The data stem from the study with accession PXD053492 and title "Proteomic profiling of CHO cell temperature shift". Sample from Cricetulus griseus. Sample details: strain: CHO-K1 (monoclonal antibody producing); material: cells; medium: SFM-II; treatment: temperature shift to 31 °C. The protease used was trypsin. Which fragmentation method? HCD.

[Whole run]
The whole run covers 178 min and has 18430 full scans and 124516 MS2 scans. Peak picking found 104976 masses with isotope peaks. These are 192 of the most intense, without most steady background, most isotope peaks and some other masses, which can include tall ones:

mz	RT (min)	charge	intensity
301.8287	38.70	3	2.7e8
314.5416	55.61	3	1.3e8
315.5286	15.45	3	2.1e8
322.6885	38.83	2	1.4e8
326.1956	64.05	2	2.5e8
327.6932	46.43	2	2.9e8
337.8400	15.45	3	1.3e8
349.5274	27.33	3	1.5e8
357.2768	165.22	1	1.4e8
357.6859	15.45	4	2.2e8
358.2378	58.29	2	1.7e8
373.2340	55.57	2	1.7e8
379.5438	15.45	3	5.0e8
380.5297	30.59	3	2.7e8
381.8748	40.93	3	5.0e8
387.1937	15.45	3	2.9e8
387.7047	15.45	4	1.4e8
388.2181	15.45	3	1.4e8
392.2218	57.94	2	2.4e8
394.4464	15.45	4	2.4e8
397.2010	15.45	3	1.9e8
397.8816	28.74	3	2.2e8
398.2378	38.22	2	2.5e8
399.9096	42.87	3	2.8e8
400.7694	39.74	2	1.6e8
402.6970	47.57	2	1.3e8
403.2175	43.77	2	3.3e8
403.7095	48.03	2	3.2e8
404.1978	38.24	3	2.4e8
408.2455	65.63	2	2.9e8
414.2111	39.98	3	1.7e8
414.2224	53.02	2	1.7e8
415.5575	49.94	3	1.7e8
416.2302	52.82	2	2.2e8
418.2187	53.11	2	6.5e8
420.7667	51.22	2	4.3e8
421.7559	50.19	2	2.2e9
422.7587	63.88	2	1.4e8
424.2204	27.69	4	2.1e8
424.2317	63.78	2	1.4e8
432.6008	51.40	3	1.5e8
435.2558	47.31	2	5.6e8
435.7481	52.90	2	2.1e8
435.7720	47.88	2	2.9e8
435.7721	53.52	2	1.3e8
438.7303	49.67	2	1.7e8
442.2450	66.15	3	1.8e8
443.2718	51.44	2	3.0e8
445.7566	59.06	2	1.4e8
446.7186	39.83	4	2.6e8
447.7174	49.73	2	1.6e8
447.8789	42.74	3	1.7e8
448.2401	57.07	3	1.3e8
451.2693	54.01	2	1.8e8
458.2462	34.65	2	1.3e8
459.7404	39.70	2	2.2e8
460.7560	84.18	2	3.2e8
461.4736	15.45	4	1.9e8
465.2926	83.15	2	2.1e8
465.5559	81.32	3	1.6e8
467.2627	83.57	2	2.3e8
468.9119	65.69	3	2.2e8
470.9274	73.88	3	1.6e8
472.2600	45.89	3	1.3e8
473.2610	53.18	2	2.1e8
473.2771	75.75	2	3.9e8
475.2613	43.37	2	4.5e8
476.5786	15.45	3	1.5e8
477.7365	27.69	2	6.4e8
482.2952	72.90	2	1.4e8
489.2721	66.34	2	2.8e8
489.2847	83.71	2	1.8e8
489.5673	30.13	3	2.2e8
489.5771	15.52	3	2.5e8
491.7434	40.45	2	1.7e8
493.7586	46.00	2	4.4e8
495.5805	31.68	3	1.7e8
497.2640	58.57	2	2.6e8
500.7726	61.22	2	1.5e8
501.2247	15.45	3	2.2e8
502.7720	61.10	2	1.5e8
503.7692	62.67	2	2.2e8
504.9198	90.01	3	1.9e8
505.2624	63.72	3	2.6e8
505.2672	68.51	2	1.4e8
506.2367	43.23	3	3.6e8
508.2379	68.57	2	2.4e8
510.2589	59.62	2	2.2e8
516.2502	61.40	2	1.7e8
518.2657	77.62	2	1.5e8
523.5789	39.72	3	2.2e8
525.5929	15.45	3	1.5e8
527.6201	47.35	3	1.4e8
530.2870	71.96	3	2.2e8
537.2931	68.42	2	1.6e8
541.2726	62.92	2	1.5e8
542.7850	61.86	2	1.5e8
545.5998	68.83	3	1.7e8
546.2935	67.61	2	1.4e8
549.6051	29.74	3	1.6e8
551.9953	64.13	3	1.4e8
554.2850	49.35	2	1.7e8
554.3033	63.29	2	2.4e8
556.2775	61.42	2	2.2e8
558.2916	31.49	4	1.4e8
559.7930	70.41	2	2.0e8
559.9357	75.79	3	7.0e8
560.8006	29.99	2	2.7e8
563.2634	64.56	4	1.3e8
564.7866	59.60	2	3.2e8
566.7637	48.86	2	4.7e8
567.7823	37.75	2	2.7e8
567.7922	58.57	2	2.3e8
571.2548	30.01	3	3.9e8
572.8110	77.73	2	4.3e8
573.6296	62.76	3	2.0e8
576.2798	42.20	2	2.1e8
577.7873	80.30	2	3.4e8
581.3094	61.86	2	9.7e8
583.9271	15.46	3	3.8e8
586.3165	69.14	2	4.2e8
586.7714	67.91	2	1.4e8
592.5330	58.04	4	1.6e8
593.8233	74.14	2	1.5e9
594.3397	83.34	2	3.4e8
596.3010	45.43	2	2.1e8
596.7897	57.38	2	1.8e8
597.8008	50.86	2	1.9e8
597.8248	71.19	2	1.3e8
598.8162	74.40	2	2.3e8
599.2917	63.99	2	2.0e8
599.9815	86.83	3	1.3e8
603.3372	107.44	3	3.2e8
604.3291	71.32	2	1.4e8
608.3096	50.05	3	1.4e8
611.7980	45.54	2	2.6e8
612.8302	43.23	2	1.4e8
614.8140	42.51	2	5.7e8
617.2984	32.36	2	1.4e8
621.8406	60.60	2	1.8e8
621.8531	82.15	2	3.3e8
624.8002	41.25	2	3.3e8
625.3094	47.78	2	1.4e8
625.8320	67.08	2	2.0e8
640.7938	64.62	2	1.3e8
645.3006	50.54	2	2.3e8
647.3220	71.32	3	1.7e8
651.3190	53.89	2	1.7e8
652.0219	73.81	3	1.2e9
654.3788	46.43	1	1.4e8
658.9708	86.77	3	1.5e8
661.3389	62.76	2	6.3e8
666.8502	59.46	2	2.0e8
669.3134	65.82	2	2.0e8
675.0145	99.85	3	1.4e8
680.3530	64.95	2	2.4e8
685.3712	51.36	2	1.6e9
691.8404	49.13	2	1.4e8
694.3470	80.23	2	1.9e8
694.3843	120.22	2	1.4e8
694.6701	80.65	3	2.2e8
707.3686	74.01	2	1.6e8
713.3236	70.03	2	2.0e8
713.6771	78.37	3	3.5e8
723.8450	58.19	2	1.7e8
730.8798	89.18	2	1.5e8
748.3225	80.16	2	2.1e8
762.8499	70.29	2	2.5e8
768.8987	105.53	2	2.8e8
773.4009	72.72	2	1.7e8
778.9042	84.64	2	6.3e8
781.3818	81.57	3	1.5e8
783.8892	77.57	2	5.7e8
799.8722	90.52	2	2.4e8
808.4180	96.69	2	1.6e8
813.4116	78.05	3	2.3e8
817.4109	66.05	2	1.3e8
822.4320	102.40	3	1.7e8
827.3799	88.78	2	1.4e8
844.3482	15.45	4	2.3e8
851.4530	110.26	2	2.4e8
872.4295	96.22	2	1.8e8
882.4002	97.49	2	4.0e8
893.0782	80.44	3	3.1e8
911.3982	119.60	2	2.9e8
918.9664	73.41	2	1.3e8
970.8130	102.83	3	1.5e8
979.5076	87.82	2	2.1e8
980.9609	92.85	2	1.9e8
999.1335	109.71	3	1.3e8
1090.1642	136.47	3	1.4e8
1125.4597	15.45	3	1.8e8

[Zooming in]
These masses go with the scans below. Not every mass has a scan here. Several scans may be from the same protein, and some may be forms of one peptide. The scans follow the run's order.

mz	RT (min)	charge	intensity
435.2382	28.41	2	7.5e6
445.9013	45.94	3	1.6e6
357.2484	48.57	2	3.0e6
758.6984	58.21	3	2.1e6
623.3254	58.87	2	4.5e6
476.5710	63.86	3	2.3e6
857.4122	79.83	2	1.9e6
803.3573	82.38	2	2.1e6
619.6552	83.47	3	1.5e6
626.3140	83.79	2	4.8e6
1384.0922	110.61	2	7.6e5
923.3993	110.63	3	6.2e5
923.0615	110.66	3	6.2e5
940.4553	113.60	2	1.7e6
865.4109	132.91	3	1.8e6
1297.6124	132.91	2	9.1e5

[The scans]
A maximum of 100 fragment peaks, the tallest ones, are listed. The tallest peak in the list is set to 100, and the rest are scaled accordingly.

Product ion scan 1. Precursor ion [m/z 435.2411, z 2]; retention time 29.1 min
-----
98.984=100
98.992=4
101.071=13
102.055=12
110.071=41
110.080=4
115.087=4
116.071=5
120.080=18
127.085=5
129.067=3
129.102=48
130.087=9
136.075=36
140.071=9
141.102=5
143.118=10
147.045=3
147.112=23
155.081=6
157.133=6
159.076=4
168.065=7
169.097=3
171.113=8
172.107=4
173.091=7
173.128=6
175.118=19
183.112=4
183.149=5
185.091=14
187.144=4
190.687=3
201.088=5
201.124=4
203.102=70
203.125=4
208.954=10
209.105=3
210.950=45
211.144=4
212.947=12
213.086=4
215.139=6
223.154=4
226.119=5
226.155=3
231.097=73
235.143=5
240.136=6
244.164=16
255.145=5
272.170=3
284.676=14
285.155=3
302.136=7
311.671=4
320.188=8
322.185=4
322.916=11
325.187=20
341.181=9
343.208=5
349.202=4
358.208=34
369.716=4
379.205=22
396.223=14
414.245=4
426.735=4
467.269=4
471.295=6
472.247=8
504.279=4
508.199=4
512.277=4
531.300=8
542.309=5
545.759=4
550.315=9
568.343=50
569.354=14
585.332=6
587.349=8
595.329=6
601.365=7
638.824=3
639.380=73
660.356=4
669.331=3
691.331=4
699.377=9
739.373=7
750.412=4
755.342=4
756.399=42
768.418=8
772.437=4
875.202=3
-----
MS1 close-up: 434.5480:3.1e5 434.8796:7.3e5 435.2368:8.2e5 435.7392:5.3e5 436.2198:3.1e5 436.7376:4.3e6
Proposed peptide: VANLNNPK 90%
Protein: Transcription elongation factor A N-terminal and central domain-containing protein (I79_017137, G3I187)
Annotation: 129.102 (y1-H2O); 358.208 (y3); 147.112 (y1); 244.164 (y2); 143.118 (a2); 699.377 (y6); 130.087 (y1-NH3); 341.181 (y3-NH3); 472.247 (y4); 171.113 (b2); 585.332 (y5); 512.277 (b5); 426.735 (p-NH3++); 285.155 (b3); 226.155 (y2-H2O)

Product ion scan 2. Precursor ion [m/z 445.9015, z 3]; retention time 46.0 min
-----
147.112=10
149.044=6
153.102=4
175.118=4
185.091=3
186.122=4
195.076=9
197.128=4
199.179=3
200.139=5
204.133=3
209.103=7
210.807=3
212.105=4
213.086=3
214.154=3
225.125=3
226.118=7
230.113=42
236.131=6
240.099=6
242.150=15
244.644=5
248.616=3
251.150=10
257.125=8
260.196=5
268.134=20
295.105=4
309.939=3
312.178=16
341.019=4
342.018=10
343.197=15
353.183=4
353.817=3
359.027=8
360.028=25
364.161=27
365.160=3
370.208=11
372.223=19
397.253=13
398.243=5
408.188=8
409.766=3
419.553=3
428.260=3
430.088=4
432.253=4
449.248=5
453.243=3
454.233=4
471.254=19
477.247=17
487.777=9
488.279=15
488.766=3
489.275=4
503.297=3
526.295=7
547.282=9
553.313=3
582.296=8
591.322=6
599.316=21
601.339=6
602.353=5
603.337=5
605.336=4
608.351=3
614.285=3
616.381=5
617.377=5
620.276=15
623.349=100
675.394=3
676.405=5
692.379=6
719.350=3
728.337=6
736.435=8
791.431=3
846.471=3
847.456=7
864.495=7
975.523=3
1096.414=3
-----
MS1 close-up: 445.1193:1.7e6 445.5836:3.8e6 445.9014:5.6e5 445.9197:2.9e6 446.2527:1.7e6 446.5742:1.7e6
Proposed peptide: AYITRSPVDEGK 45%
Protein: Carboxymethylenebutenolidase homolog (Cmbl, A0A9J7K232), if the peptide is right
Annotation: 147.112 (y1); 547.282 (y5); 692.379 (b6); 449.248 (b4); 605.336 (b5); 186.122 (y2-H2O); 204.133 (y2)

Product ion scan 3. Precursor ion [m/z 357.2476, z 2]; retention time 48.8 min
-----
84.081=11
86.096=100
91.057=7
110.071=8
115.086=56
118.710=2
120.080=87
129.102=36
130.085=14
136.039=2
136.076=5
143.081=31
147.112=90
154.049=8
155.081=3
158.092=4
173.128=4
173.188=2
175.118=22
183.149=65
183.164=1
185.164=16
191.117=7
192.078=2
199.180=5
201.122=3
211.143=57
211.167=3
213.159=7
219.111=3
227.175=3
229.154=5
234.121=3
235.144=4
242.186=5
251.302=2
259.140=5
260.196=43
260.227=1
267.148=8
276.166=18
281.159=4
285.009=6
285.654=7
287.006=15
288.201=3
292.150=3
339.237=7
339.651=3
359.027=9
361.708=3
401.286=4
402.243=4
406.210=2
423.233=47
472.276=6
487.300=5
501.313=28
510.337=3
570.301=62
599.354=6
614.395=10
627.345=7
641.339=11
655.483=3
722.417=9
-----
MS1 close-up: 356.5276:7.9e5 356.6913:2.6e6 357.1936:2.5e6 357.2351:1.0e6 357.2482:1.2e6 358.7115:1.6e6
Proposed peptide: unknown

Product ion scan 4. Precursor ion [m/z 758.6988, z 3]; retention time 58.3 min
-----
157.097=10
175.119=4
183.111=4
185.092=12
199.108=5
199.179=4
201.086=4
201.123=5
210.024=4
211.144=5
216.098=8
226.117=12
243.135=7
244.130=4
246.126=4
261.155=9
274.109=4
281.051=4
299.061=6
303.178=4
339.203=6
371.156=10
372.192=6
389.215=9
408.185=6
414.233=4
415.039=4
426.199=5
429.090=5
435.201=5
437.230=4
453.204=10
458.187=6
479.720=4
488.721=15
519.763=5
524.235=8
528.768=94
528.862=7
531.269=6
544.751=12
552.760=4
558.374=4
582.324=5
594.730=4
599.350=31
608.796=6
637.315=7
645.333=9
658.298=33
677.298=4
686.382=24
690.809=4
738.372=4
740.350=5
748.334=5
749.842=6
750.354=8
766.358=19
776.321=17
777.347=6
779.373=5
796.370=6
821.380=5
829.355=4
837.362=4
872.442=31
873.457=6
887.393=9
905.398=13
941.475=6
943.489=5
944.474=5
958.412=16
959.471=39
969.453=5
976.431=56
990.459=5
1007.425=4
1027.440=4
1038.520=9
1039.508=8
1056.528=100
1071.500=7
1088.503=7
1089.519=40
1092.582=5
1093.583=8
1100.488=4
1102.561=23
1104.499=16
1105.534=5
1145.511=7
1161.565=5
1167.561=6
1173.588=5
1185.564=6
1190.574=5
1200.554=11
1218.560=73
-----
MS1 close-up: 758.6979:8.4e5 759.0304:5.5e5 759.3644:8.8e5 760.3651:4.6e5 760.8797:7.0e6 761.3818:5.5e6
Proposed peptide: EVSHPPEEALEPSGESPIQNK 99%
Protein: Inhibitor of nuclear factor kappa-B kinase subunit alpha (H671_3g8863, A0A061IAM0)
Annotation: 1056.528 (y10); 528.768 (y10++); 1218.560 (b11); 976.431 (b9); 1089.519 (b10); 959.471 (y9); 872.442 (y8); 599.350 (y5); 686.382 (y6); 958.412 (b9-H2O); 488.721 (b9++); 905.398 (b8); 185.092 (internal PS); 1200.554 (b11-H2O); 157.097 (internal PS-CO); 371.156 (internal EPSG); 453.204 (b4); 261.155 (y2); 887.393 (b8-H2O); 389.215 (y3); 1038.520 (y10-H2O); 524.235 (internal PPEEA); 1039.508 (y10-NH3); 1071.500 (b10-H2O); 243.135 (y4-NH3++); 637.315 (internal PPEEAL); 1167.561 (y11-H2O); 339.203 (internal PIQ); 458.187 (internal PSGES); 941.475 (y9-H2O); 1185.564 (y11); 201.123 (a2); 211.144 (internal PI); 519.763 (y10-H2O++); 435.201 (b4-H2O); 582.324 (y5-NH3); 479.720 (b9-H2O++); 201.086 (internal EA); 244.130 (y2-NH3)

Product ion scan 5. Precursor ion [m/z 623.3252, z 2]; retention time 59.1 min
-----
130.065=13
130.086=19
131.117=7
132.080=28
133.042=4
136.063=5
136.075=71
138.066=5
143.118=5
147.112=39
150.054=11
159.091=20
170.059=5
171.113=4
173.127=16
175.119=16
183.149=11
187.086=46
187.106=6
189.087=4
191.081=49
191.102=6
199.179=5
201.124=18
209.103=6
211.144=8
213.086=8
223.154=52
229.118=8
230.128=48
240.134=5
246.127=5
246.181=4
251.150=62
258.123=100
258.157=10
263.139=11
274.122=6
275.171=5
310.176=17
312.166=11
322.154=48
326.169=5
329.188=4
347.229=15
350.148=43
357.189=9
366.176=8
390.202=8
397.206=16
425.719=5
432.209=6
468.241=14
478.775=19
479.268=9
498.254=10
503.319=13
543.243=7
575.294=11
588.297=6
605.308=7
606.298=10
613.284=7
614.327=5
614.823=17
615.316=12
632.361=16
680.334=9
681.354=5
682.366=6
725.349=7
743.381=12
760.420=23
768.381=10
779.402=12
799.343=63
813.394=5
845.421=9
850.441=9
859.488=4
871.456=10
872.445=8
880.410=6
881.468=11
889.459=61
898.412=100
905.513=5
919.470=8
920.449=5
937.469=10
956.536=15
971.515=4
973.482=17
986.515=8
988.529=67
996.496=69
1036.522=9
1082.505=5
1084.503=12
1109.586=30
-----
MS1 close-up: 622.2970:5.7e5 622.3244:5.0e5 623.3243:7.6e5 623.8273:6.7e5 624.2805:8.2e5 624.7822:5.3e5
Proposed peptide: AWVEQEGVTVK 99%
Protein: Annexin (LOC100773073, A0A8C2M6L5)
Annotation: 258.123 (b2); 988.529 (y9); 889.459 (y8); 230.128 (a2); 147.112 (y1); 760.420 (y7); 159.091 (immonium W); 130.086 (y1-NH3); 632.361 (y6); 347.229 (y3); 503.319 (y5); 871.456 (y8-H2O); 357.189 (b3); 1082.505 (b10-NH3); 614.327 (p-H2O++); 246.181 (y2)
Probable co-eluting peptide: HLDLSNVASYK [z=2] - 251.150 (b2); 310.176 (y2); 366.176 (b3); 397.206 (y3); 468.241 (y4); 680.334 (b6); 681.354 (y6); 779.402 (b7); 850.441 (b8); 881.468 (y8); 937.469 (b9); 996.496 (y9); 1109.586 (y10)

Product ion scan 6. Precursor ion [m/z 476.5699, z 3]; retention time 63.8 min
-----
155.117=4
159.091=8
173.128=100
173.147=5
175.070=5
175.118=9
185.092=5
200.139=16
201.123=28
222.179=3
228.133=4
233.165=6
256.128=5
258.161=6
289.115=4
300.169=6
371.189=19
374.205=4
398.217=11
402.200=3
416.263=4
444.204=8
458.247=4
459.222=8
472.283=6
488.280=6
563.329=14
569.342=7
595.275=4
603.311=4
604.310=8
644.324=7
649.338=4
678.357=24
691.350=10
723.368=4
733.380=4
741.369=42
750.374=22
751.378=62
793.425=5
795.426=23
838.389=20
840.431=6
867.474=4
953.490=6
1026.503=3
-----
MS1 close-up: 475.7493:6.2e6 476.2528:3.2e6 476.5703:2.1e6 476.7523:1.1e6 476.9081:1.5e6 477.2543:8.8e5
Proposed peptide: no reliable match

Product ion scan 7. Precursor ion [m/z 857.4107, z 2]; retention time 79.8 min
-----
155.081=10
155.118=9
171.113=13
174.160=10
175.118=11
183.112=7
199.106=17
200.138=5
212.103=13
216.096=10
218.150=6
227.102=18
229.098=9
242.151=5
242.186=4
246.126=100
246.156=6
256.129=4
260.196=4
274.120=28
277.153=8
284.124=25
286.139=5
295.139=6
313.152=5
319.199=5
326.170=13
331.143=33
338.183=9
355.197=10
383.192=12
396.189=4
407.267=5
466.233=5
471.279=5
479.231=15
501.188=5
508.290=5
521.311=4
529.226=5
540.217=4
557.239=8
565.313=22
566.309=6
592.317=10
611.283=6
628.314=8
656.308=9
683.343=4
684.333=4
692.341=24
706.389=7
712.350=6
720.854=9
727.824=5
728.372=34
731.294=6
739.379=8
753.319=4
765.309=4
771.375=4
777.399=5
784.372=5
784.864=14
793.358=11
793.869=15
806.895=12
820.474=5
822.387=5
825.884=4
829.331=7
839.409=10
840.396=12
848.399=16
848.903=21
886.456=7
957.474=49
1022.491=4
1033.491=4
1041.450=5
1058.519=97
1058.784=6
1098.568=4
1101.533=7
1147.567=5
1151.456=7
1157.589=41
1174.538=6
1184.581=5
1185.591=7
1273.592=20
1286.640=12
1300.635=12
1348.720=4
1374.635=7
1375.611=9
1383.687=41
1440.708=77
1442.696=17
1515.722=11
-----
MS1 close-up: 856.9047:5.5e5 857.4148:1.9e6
Proposed peptide: C(cam)LGPEVTTQYGGLYR 99%
Protein: Acylamino-acid-releasing enzyme (Apeh, G3H8F2)
Annotation: 246.126 (a2); 1058.519 (y9); 1440.708 (y13); 957.474 (y8); 1383.687 (y12); 1157.589 (y10); 728.372 (y6); 331.143 (b3); 274.120 (b2); 284.124 (internal GPE); 692.341 (y12++); 565.313 (y5); 848.903 (p-NH3++); 227.102 (internal PE); 199.106 (internal PE-CO); 848.399 (p-H2O++); 326.170 (internal PEV); 171.113 (internal LG); 383.192 (internal GPEV); 840.396 (b8-H2O); 1286.640 (y11); 175.118 (y1); 839.409 (y7-NH3); 155.081 (internal GP); 720.854 (y13++); 656.308 (b6); 338.183 (y2); 557.239 (b5); 628.314 (a6); 277.153 (internal LY); 712.350 (y13-NH3++); 508.290 (y4); 777.399 (y14++); 683.343 (y12-H2O++)

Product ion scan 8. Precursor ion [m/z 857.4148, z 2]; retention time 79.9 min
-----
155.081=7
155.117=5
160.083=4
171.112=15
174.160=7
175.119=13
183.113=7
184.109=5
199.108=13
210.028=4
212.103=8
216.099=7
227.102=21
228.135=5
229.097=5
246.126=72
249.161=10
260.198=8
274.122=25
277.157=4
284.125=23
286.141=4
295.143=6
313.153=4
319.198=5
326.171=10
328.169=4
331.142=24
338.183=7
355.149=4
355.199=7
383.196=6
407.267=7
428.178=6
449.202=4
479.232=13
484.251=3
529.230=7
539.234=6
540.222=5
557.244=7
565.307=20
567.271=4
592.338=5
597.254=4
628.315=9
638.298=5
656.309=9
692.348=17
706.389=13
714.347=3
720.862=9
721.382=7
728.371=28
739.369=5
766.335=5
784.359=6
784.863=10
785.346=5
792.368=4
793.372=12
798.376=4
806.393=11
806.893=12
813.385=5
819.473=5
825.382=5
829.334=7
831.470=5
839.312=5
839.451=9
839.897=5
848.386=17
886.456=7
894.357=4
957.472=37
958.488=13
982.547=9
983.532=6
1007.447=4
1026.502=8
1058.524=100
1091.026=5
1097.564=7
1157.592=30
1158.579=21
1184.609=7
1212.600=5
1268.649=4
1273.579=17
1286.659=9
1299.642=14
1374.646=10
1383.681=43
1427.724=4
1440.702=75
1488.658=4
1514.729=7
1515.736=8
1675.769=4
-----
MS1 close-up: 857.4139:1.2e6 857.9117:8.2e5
The same precursor as scan 7 and at about the same time. The peaks in common include scan 7's y8, y9, y10, y11, y12, y12++, y13 and y13++.
Proposed peptide: C(cam)LGPEVTTQYGGLYR 99%
Protein: Acylamino-acid-releasing enzyme (Apeh, G3H8F2)
Annotation: 1058.524 (y9); 1440.702 (y13); 246.126 (a2); 1383.681 (y12); 957.472 (y8); 1157.592 (y10); 728.371 (y6); 274.122 (b2); 331.142 (b3); 284.125 (internal GPE); 227.102 (internal PE); 565.307 (y5); 692.348 (y12++); 171.112 (internal LG); 199.108 (internal PE-CO); 175.119 (y1); 326.171 (internal PEV); 1286.659 (y11); 628.315 (a6); 720.862 (y13++); 656.309 (b6); 155.081 (internal GP); 338.183 (y2); 557.244 (b5); 539.234 (b5-H2O); 228.135 (internal GGL); 638.298 (b6-H2O); 1268.649 (y11-H2O)

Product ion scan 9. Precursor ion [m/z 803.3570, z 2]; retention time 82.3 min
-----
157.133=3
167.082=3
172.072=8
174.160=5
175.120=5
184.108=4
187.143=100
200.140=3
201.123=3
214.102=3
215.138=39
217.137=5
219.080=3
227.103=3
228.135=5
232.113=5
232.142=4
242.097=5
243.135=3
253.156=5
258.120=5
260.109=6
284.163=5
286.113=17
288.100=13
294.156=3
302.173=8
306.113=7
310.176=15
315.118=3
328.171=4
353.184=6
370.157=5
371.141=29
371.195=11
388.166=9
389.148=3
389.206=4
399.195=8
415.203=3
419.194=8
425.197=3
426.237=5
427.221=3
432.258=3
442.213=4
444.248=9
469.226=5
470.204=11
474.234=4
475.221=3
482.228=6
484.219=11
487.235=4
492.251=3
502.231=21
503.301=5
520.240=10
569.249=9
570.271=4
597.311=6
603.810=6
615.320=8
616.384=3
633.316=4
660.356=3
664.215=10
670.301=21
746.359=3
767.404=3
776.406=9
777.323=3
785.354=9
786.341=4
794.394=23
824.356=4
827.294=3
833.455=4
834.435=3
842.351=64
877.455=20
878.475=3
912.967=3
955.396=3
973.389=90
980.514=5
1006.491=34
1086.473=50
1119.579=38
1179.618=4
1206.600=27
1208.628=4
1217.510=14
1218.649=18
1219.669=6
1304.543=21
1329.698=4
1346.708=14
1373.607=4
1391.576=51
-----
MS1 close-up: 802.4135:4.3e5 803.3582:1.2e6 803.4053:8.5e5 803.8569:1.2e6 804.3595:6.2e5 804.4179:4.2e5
Proposed peptide: TLSSMIMGDTSGDYK 99%
Protein: Annexin (LOC100773073, A0A8C2M6L5)
Annotation: 187.143 (a2); 973.389 (y9); 842.351 (y8); 1391.576 (y13); 1086.473 (y10); 215.138 (b2); 670.301 (y6); 1304.543 (y12); 502.231 (b5-H2O); 310.176 (y2); 1217.510 (y11); 288.100 (internal SSM-H2O); 371.195 (b4-H2O); 520.240 (b5); 569.249 (y5); 419.194 (internal LSSM); 615.320 (b6-H2O); 302.173 (b3); 306.113 (internal SSM); 482.228 (y4); 284.163 (b3-H2O); 389.206 (b4); 633.316 (b6); 746.359 (b7-H2O); 492.251 (a5); 201.123 (internal LS); 425.197 (y3); 219.080 (internal SM)

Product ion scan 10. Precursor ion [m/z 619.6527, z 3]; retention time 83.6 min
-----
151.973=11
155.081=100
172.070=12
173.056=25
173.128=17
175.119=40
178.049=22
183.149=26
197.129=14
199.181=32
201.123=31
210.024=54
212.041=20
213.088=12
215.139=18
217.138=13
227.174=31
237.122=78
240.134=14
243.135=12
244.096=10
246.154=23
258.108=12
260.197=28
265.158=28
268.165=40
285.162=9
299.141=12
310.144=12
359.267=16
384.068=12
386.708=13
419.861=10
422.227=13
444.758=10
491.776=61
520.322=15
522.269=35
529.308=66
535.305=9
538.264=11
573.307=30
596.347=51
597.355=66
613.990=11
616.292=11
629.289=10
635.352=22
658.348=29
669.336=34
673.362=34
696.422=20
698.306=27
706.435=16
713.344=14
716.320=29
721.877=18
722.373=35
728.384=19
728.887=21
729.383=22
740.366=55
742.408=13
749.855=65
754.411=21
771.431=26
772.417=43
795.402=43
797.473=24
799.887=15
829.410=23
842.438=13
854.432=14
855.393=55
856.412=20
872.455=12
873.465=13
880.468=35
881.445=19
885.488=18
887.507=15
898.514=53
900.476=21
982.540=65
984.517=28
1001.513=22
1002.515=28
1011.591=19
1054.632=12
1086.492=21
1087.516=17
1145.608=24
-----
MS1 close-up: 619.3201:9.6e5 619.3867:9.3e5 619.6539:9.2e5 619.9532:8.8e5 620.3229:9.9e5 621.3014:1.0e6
Proposed peptide: DREDISLQELEPAVSR 90%
Protein: Torsin (Tor2a, A0A8C2LZX5)
Annotation: 529.308 (y5); 175.119 (y1); 658.348 (y6); 716.320 (b6); 265.158 (y5++); 698.306 (b6-H2O); 771.431 (y7); 829.410 (b7); 729.383 (y13++ isotope); 728.887 (y13++); 1086.492 (b9); 754.411 (y7-NH3); 900.476 (y8); 713.344 (b12++); 629.289 (b5)

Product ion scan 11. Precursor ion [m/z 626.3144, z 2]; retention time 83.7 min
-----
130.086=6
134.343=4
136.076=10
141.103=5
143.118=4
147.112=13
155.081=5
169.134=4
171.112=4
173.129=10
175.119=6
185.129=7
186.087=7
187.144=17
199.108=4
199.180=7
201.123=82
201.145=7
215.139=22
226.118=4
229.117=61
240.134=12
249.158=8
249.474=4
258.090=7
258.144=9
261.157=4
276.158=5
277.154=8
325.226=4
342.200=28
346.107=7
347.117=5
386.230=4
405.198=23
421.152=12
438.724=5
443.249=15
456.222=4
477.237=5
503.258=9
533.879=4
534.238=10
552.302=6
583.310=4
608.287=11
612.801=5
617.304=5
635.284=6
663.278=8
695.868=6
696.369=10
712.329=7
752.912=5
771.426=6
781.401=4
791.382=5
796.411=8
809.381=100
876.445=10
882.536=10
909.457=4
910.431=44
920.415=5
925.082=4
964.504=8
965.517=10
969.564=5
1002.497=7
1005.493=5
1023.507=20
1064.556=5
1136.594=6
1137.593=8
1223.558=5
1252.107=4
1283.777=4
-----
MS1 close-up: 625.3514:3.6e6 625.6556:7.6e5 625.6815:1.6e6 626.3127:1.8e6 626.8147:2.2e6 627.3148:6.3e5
Proposed peptide: DLLTPC(cam)YIEK 99%
Protein: Beta-hexosaminidase (A0A8C2MQK0)
Annotation: 809.381 (y6); 201.123 (a2); 229.117 (b2); 910.431 (y7); 342.200 (b3); 405.198 (y6++); 215.139 (internal LT); 1023.507 (y8); 187.144 (internal LT-CO); 443.249 (b4); 147.112 (y1); 421.152 (internal PC(cam)Y); 534.238 (internal PC(cam)YI); 136.076 (immonium Y); 258.144 (y2-H2O); 503.258 (y8-H2O++); 277.154 (internal YI); 1137.593 (y9 isotope); 249.158 (internal YI-CO); 663.278 (internal PC(cam)YIE); 712.329 (y5); 258.090 (internal PC(cam)); 552.302 (y4); 1136.594 (y9); 130.086 (y1-NH3); 617.304 (p-H2O++); 276.158 (y2); 791.382 (y6-H2O); 1005.493 (y8-H2O); 199.108 (internal TP); 171.112 (internal TP-CO)

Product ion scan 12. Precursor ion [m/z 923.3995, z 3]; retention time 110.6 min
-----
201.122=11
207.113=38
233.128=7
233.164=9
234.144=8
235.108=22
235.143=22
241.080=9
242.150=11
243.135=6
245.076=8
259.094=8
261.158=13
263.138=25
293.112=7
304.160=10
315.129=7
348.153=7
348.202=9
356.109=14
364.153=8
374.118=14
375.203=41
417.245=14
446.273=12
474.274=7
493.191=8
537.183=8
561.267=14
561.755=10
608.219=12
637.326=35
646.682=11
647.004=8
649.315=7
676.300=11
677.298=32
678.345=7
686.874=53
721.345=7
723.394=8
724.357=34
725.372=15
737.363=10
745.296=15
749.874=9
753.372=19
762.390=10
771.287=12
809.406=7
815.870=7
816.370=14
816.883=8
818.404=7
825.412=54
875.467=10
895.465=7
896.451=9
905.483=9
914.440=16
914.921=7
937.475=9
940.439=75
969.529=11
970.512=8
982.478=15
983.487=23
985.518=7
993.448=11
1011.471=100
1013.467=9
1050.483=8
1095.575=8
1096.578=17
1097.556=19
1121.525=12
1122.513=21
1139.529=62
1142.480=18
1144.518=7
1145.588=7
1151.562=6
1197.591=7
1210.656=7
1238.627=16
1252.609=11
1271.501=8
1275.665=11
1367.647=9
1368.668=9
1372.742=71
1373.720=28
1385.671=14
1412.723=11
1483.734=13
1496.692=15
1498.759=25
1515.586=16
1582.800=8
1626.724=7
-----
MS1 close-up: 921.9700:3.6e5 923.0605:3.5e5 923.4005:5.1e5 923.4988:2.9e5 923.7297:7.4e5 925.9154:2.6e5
Proposed peptide: AYEEDYGSNLEEDIQADTSGYLER as its M+1 isotope 99%
Protein: Annexin (LOC100773073, A0A8C2M6L5)
Annotation: 1011.471 (y9); 940.439 (y8); 1139.529 (y10); 825.412 (y7); 207.113 (a2); 637.326 (y5); 724.357 (y6); 235.108 (b2); 1122.513 (y10-NH3); 1142.480 (b10); 1515.586 (b13); 1496.692 (y13); 417.245 (y3); 374.118 (internal EED); 561.267 (y10-H2O++); 356.109 (internal EED-H2O); 771.287 (b6); 608.219 (b5); 1121.525 (y10-H2O); 1252.609 (y11); 993.448 (y9-H2O); 561.755 (y10-NH3++); 304.160 (y2); 1367.647 (y12); 364.153 (b3); 1271.501 (b11); 493.191 (b4); 537.183 (internal YEED); 315.129 (internal QAD)

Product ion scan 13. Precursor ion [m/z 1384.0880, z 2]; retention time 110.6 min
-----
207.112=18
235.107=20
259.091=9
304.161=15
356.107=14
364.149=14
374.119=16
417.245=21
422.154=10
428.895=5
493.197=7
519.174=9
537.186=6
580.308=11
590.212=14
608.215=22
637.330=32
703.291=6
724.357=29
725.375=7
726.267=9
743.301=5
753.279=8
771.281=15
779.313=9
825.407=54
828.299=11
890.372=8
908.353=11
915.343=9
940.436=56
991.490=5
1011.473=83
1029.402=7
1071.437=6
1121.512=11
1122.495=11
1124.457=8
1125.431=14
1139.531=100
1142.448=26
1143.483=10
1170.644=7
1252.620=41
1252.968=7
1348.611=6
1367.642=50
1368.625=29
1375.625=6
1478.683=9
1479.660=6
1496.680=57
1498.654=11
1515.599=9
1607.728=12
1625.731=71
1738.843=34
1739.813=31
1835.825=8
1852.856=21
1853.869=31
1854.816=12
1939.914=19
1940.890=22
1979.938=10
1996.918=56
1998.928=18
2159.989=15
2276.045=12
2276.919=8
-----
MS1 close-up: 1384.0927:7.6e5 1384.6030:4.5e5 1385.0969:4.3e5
Proposed peptide: AYEEDYGSNLEEDIQADTSGYLER 99%
Protein: Annexin (LOC100773073, A0A8C2M6L5)
Annotation: 1139.531 (y10); 1011.473 (y9); 1625.731 (y14); 1496.680 (y13); 1996.918 (y18); 940.436 (y8); 825.407 (y7); 1367.642 (y12); 1252.620 (y11); 637.330 (y5); 1853.869 (y16 isotope); 724.357 (y6); 1142.448 (b10); 608.215 (b5); 1852.856 (y16); 417.245 (y3); 235.107 (b2); 1939.914 (y17); 207.112 (a2); 374.119 (internal EED); 304.161 (y2); 771.281 (b6); 2159.989 (y19); 364.149 (b3); 590.212 (b5-H2O); 356.107 (internal EED-H2O); 1125.431 (b10-NH3); 1607.728 (y14-H2O); 1121.512 (y10-H2O); 1122.495 (y10-NH3); 580.308 (y4); 828.299 (b7); 422.154 (internal YEE); 1515.599 (b13); 915.343 (b8); 259.091 (internal EE); 1478.683 (y13-H2O); 753.279 (b6-H2O); 1124.457 (b10-H2O); 1835.825 (y16-NH3); 493.197 (b4); 1479.660 (y13-NH3); 537.186 (internal YEED)

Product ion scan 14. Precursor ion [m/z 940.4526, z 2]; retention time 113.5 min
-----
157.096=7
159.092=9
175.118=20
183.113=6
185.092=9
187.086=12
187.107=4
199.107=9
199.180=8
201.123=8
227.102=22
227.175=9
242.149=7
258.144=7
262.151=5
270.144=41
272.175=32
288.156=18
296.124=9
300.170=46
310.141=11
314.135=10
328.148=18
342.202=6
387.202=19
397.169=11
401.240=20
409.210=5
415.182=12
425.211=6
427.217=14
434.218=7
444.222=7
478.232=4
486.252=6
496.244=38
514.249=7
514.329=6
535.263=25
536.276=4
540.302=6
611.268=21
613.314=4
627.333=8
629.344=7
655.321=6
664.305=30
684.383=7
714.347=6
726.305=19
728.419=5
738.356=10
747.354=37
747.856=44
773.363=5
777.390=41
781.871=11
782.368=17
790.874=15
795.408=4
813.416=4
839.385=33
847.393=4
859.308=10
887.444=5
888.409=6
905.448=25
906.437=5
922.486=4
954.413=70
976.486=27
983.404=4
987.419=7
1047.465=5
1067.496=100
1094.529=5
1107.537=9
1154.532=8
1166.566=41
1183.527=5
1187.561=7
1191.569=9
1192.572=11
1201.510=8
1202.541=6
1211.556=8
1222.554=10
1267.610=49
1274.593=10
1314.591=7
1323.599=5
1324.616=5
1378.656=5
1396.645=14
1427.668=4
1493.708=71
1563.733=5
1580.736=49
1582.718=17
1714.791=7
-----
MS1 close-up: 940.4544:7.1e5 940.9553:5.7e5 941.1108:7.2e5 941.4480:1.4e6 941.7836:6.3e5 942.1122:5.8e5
Proposed peptide: LWSPETVIDIDDAYSR 99%
Protein: Beta-hexosaminidase (A0A8C2MQK0)
Annotation: 1067.496 (y9); 1493.708 (y13); 954.413 (y8); 1580.736 (y14); 1267.610 (y11); 300.170 (b2); 747.856 (y13++ isotope); 1166.566 (y10); 496.244 (y4); 747.354 (y13++); 839.385 (y7); 272.175 (a2); 227.102 (internal PE); 175.118 (y1); 387.202 (b3); 726.305 (y6); 328.148 (internal PET); 782.368 (y14-NH3++); 790.874 (y14++); 1396.645 (y12); 427.217 (internal PETV); 415.182 (internal SPET); 781.871 (y14-H2O++); 310.141 (internal PET-H2O); 314.135 (internal SPE); 738.356 (y13-H2O++); 296.124 (internal SPE-H2O); 159.092 (immonium W); 185.092 (internal SP); 199.107 (internal PE-CO); 201.123 (internal TV); 157.096 (internal SP-CO); 342.202 (internal IDI); 714.347 (b6); 183.113 (internal TV-H2O); 540.302 (internal PETVI); 425.211 (y3); 1378.656 (y12-H2O); 262.151 (y2); 813.416 (b7); 795.408 (b7-H2O)
Probable co-eluting peptide: SSILLDVKPWDDETDMAQLETC(cam)VR [z=3] - 288.156 (b3); 401.240 (b4); 434.218 (y3); 535.263 (y4); 629.344 (b6); 664.305 (y5); 728.419 (b7); 777.390 (y6); 905.448 (y7); 976.486 (y8); 1222.554 (y10); 1323.599 (y11)

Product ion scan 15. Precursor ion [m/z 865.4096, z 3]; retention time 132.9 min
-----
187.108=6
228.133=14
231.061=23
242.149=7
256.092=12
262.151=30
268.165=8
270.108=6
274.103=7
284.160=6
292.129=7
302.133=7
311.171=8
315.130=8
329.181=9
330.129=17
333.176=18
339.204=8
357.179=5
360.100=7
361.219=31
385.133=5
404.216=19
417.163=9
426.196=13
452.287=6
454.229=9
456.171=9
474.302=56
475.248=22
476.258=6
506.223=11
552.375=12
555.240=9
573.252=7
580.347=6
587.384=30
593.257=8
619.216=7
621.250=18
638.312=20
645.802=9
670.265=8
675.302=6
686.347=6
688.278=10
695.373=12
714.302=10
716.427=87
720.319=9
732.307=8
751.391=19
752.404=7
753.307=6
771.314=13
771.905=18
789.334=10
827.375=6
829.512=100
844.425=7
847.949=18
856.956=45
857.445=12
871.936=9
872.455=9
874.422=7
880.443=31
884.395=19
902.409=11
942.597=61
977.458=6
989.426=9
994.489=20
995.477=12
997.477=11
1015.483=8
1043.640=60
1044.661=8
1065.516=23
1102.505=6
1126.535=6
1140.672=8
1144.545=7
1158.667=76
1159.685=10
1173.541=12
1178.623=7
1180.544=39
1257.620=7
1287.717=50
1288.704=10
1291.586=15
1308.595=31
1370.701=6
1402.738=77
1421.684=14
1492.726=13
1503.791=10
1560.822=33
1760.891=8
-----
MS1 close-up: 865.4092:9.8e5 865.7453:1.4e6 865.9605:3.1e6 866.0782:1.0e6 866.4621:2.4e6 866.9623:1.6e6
Proposed peptide: DDVSGFVDPGLALQDAQDLYAAGEK 99%
Protein: Annexin (LOC100773073, A0A8C2M6L5)
Annotation: 1180.544 (y11); 1308.595 (y12); 880.443 (y17++); 1065.516 (y10); 231.061 (b2); 475.248 (y5); 994.489 (y9); 638.312 (y6); 751.391 (y7); 404.216 (y4); 333.176 (y3); 621.250 (b6); 330.129 (b3); 1291.586 (y12-NH3); 1421.684 (y13); 1492.726 (y14); 1173.541 (b12); 720.319 (b7); 645.802 (y12-H2O++); 417.163 (b4); 871.936 (y17-NH3++); 989.426 (b10); 456.171 (b5-H2O); 268.165 (internal PGL); 339.204 (internal PGLA); 315.130 (internal QDA); 593.257 (a6); 292.129 (internal SGF); 242.149 (internal GLA); 302.133 (a3); 1102.505 (b11); 270.108 (internal DPG); 977.458 (y9-NH3); 452.287 (internal PGLAL); 580.347 (internal PGLALQ); 357.179 (internal LQD)
Probable co-eluting peptide: GLGTDEDTLIEILVSR [z=2] - 228.133 (b3); 262.151 (y2); 329.181 (b4); 361.219 (y3); 474.302 (y4); 573.252 (b6); 587.384 (y5); 688.278 (b7); 716.427 (y6); 829.512 (y7); 902.409 (b9); 942.597 (y8); 1043.640 (y9); 1158.667 (y10); 1257.620 (b12); 1287.717 (y11); 1370.701 (b13); 1402.738 (y12); 1503.791 (y13)

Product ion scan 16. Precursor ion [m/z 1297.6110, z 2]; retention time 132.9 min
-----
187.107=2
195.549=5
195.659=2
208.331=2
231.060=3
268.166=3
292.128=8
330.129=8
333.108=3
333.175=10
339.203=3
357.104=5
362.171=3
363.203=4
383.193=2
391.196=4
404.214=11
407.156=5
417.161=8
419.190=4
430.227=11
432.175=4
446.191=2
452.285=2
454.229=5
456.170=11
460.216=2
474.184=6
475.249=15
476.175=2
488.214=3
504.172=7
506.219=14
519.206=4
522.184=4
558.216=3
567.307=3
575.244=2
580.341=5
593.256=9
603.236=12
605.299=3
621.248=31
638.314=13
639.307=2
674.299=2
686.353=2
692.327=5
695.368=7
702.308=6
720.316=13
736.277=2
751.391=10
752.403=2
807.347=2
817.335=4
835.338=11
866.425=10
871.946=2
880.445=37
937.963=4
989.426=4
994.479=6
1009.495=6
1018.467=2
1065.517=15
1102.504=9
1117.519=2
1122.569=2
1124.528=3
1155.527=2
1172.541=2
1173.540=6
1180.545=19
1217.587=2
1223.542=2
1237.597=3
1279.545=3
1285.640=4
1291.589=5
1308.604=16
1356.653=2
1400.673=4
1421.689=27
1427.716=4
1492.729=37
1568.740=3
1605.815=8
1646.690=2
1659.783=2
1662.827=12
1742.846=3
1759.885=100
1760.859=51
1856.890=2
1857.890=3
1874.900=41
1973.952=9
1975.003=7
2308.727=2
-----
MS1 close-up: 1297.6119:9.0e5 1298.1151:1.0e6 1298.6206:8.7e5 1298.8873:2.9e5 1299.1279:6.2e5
The same neutral mass as scan 15, at another charge and at about the same time. The peaks in common include scan 15's y7, y9, y10, y11, y12, y13, y14 and y17++.
Proposed peptide: DDVSGFVDPGLALQDAQDLYAAGEK 99%
Protein: Annexin (LOC100773073, A0A8C2M6L5)
Annotation: 1759.885 (y17); 1874.900 (y18); 1492.729 (y14); 880.445 (y17++); 621.248 (b6); 1421.689 (y13); 1180.545 (y11); 1308.604 (y12); 1065.517 (y10); 475.249 (y5); 720.316 (b7); 638.314 (y6); 1662.827 (y16); 603.236 (b6-H2O); 456.170 (b5-H2O); 404.214 (y4); 835.338 (b8); 333.175 (y3); 866.425 (y8); 751.391 (y7); 1102.504 (b11); 1973.952 (y19); 593.256 (a6); 292.128 (internal SGF); 1605.815 (y15); 330.129 (b3); 417.161 (b4); 702.308 (b7-H2O); 474.184 (b5); 1173.540 (b12); 994.479 (y9); 1291.589 (y12-NH3); 692.327 (a7); 580.341 (internal PGLALQ); 419.190 (internal GFVD); 817.335 (b8-H2O); 937.963 (y18++); 391.196 (internal VSGF); 989.426 (b10); 362.171 (internal FVD); 268.166 (internal PGL); 1857.890 (y18-NH3); 339.203 (internal PGLA); 1742.846 (y17-NH3); 1124.528 (y22-NH3++); 231.060 (b2); 1856.890 (y18-H2O); 871.946 (y17-NH3++); 1155.527 (b12-H2O); 383.193 (internal DPGL); 452.285 (internal PGLAL); 187.107 (internal VS); 807.347 (a8)

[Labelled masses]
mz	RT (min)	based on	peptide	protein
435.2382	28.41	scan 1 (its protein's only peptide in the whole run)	VANLNNPK	Transcription elongation factor A N-terminal and central domain-containing protein (G3I187) (rests on one peptide)
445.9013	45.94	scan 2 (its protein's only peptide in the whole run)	AYITRSPVDEGK (only a guess)	Cmbl, if the peptide is right (rests on one peptide)
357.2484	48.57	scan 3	not assigned	-
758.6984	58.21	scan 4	EVSHPPEEALEPSGESPIQNK	Inhibitor of nuclear factor kappa-B kinase subunit alpha (A0A061IAM0)
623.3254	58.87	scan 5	AWVEQEGVTVK	Annexin (A0A8C2M6L5)
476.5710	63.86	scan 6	not assigned	-
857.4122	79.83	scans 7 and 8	C(cam)LGPEVTTQYGGLYR	Apeh
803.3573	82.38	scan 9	TLSSMIMGDTSGDYK	Annexin (A0A8C2M6L5)
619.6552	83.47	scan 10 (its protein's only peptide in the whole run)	DREDISLQELEPAVSR	Tor2a (rests on one peptide)
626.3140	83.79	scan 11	DLLTPC(cam)YIEK	Beta-hexosaminidase (A0A8C2MQK0)
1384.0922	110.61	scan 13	AYEEDYGSNLEEDIQADTSGYLER	Annexin (A0A8C2M6L5)
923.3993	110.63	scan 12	AYEEDYGSNLEEDIQADTSGYLER as its M+1 isotope	Annexin (A0A8C2M6L5)
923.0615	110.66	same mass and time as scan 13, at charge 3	AYEEDYGSNLEEDIQADTSGYLER	Annexin (A0A8C2M6L5)
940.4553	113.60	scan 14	LWSPETVIDIDDAYSR	Beta-hexosaminidase (A0A8C2MQK0)
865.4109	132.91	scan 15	DDVSGFVDPGLALQDAQDLYAAGEK	Annexin (A0A8C2M6L5)
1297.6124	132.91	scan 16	DDVSGFVDPGLALQDAQDLYAAGEK	Annexin (A0A8C2M6L5)

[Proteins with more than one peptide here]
- Scans 5, 9, 12, 13, 15 and 16: 4 peptides of Annexin (LOC100773073, A0A8C2M6L5). These scans cover residues 6-16, 134-157, 168-192 and 302-316 of its 327 residues.
- Scans 11 and 14: 2 peptides of Beta-hexosaminidase (A0A8C2MQK0). These scans cover residues 285-294 and 494-509 of its 534 residues.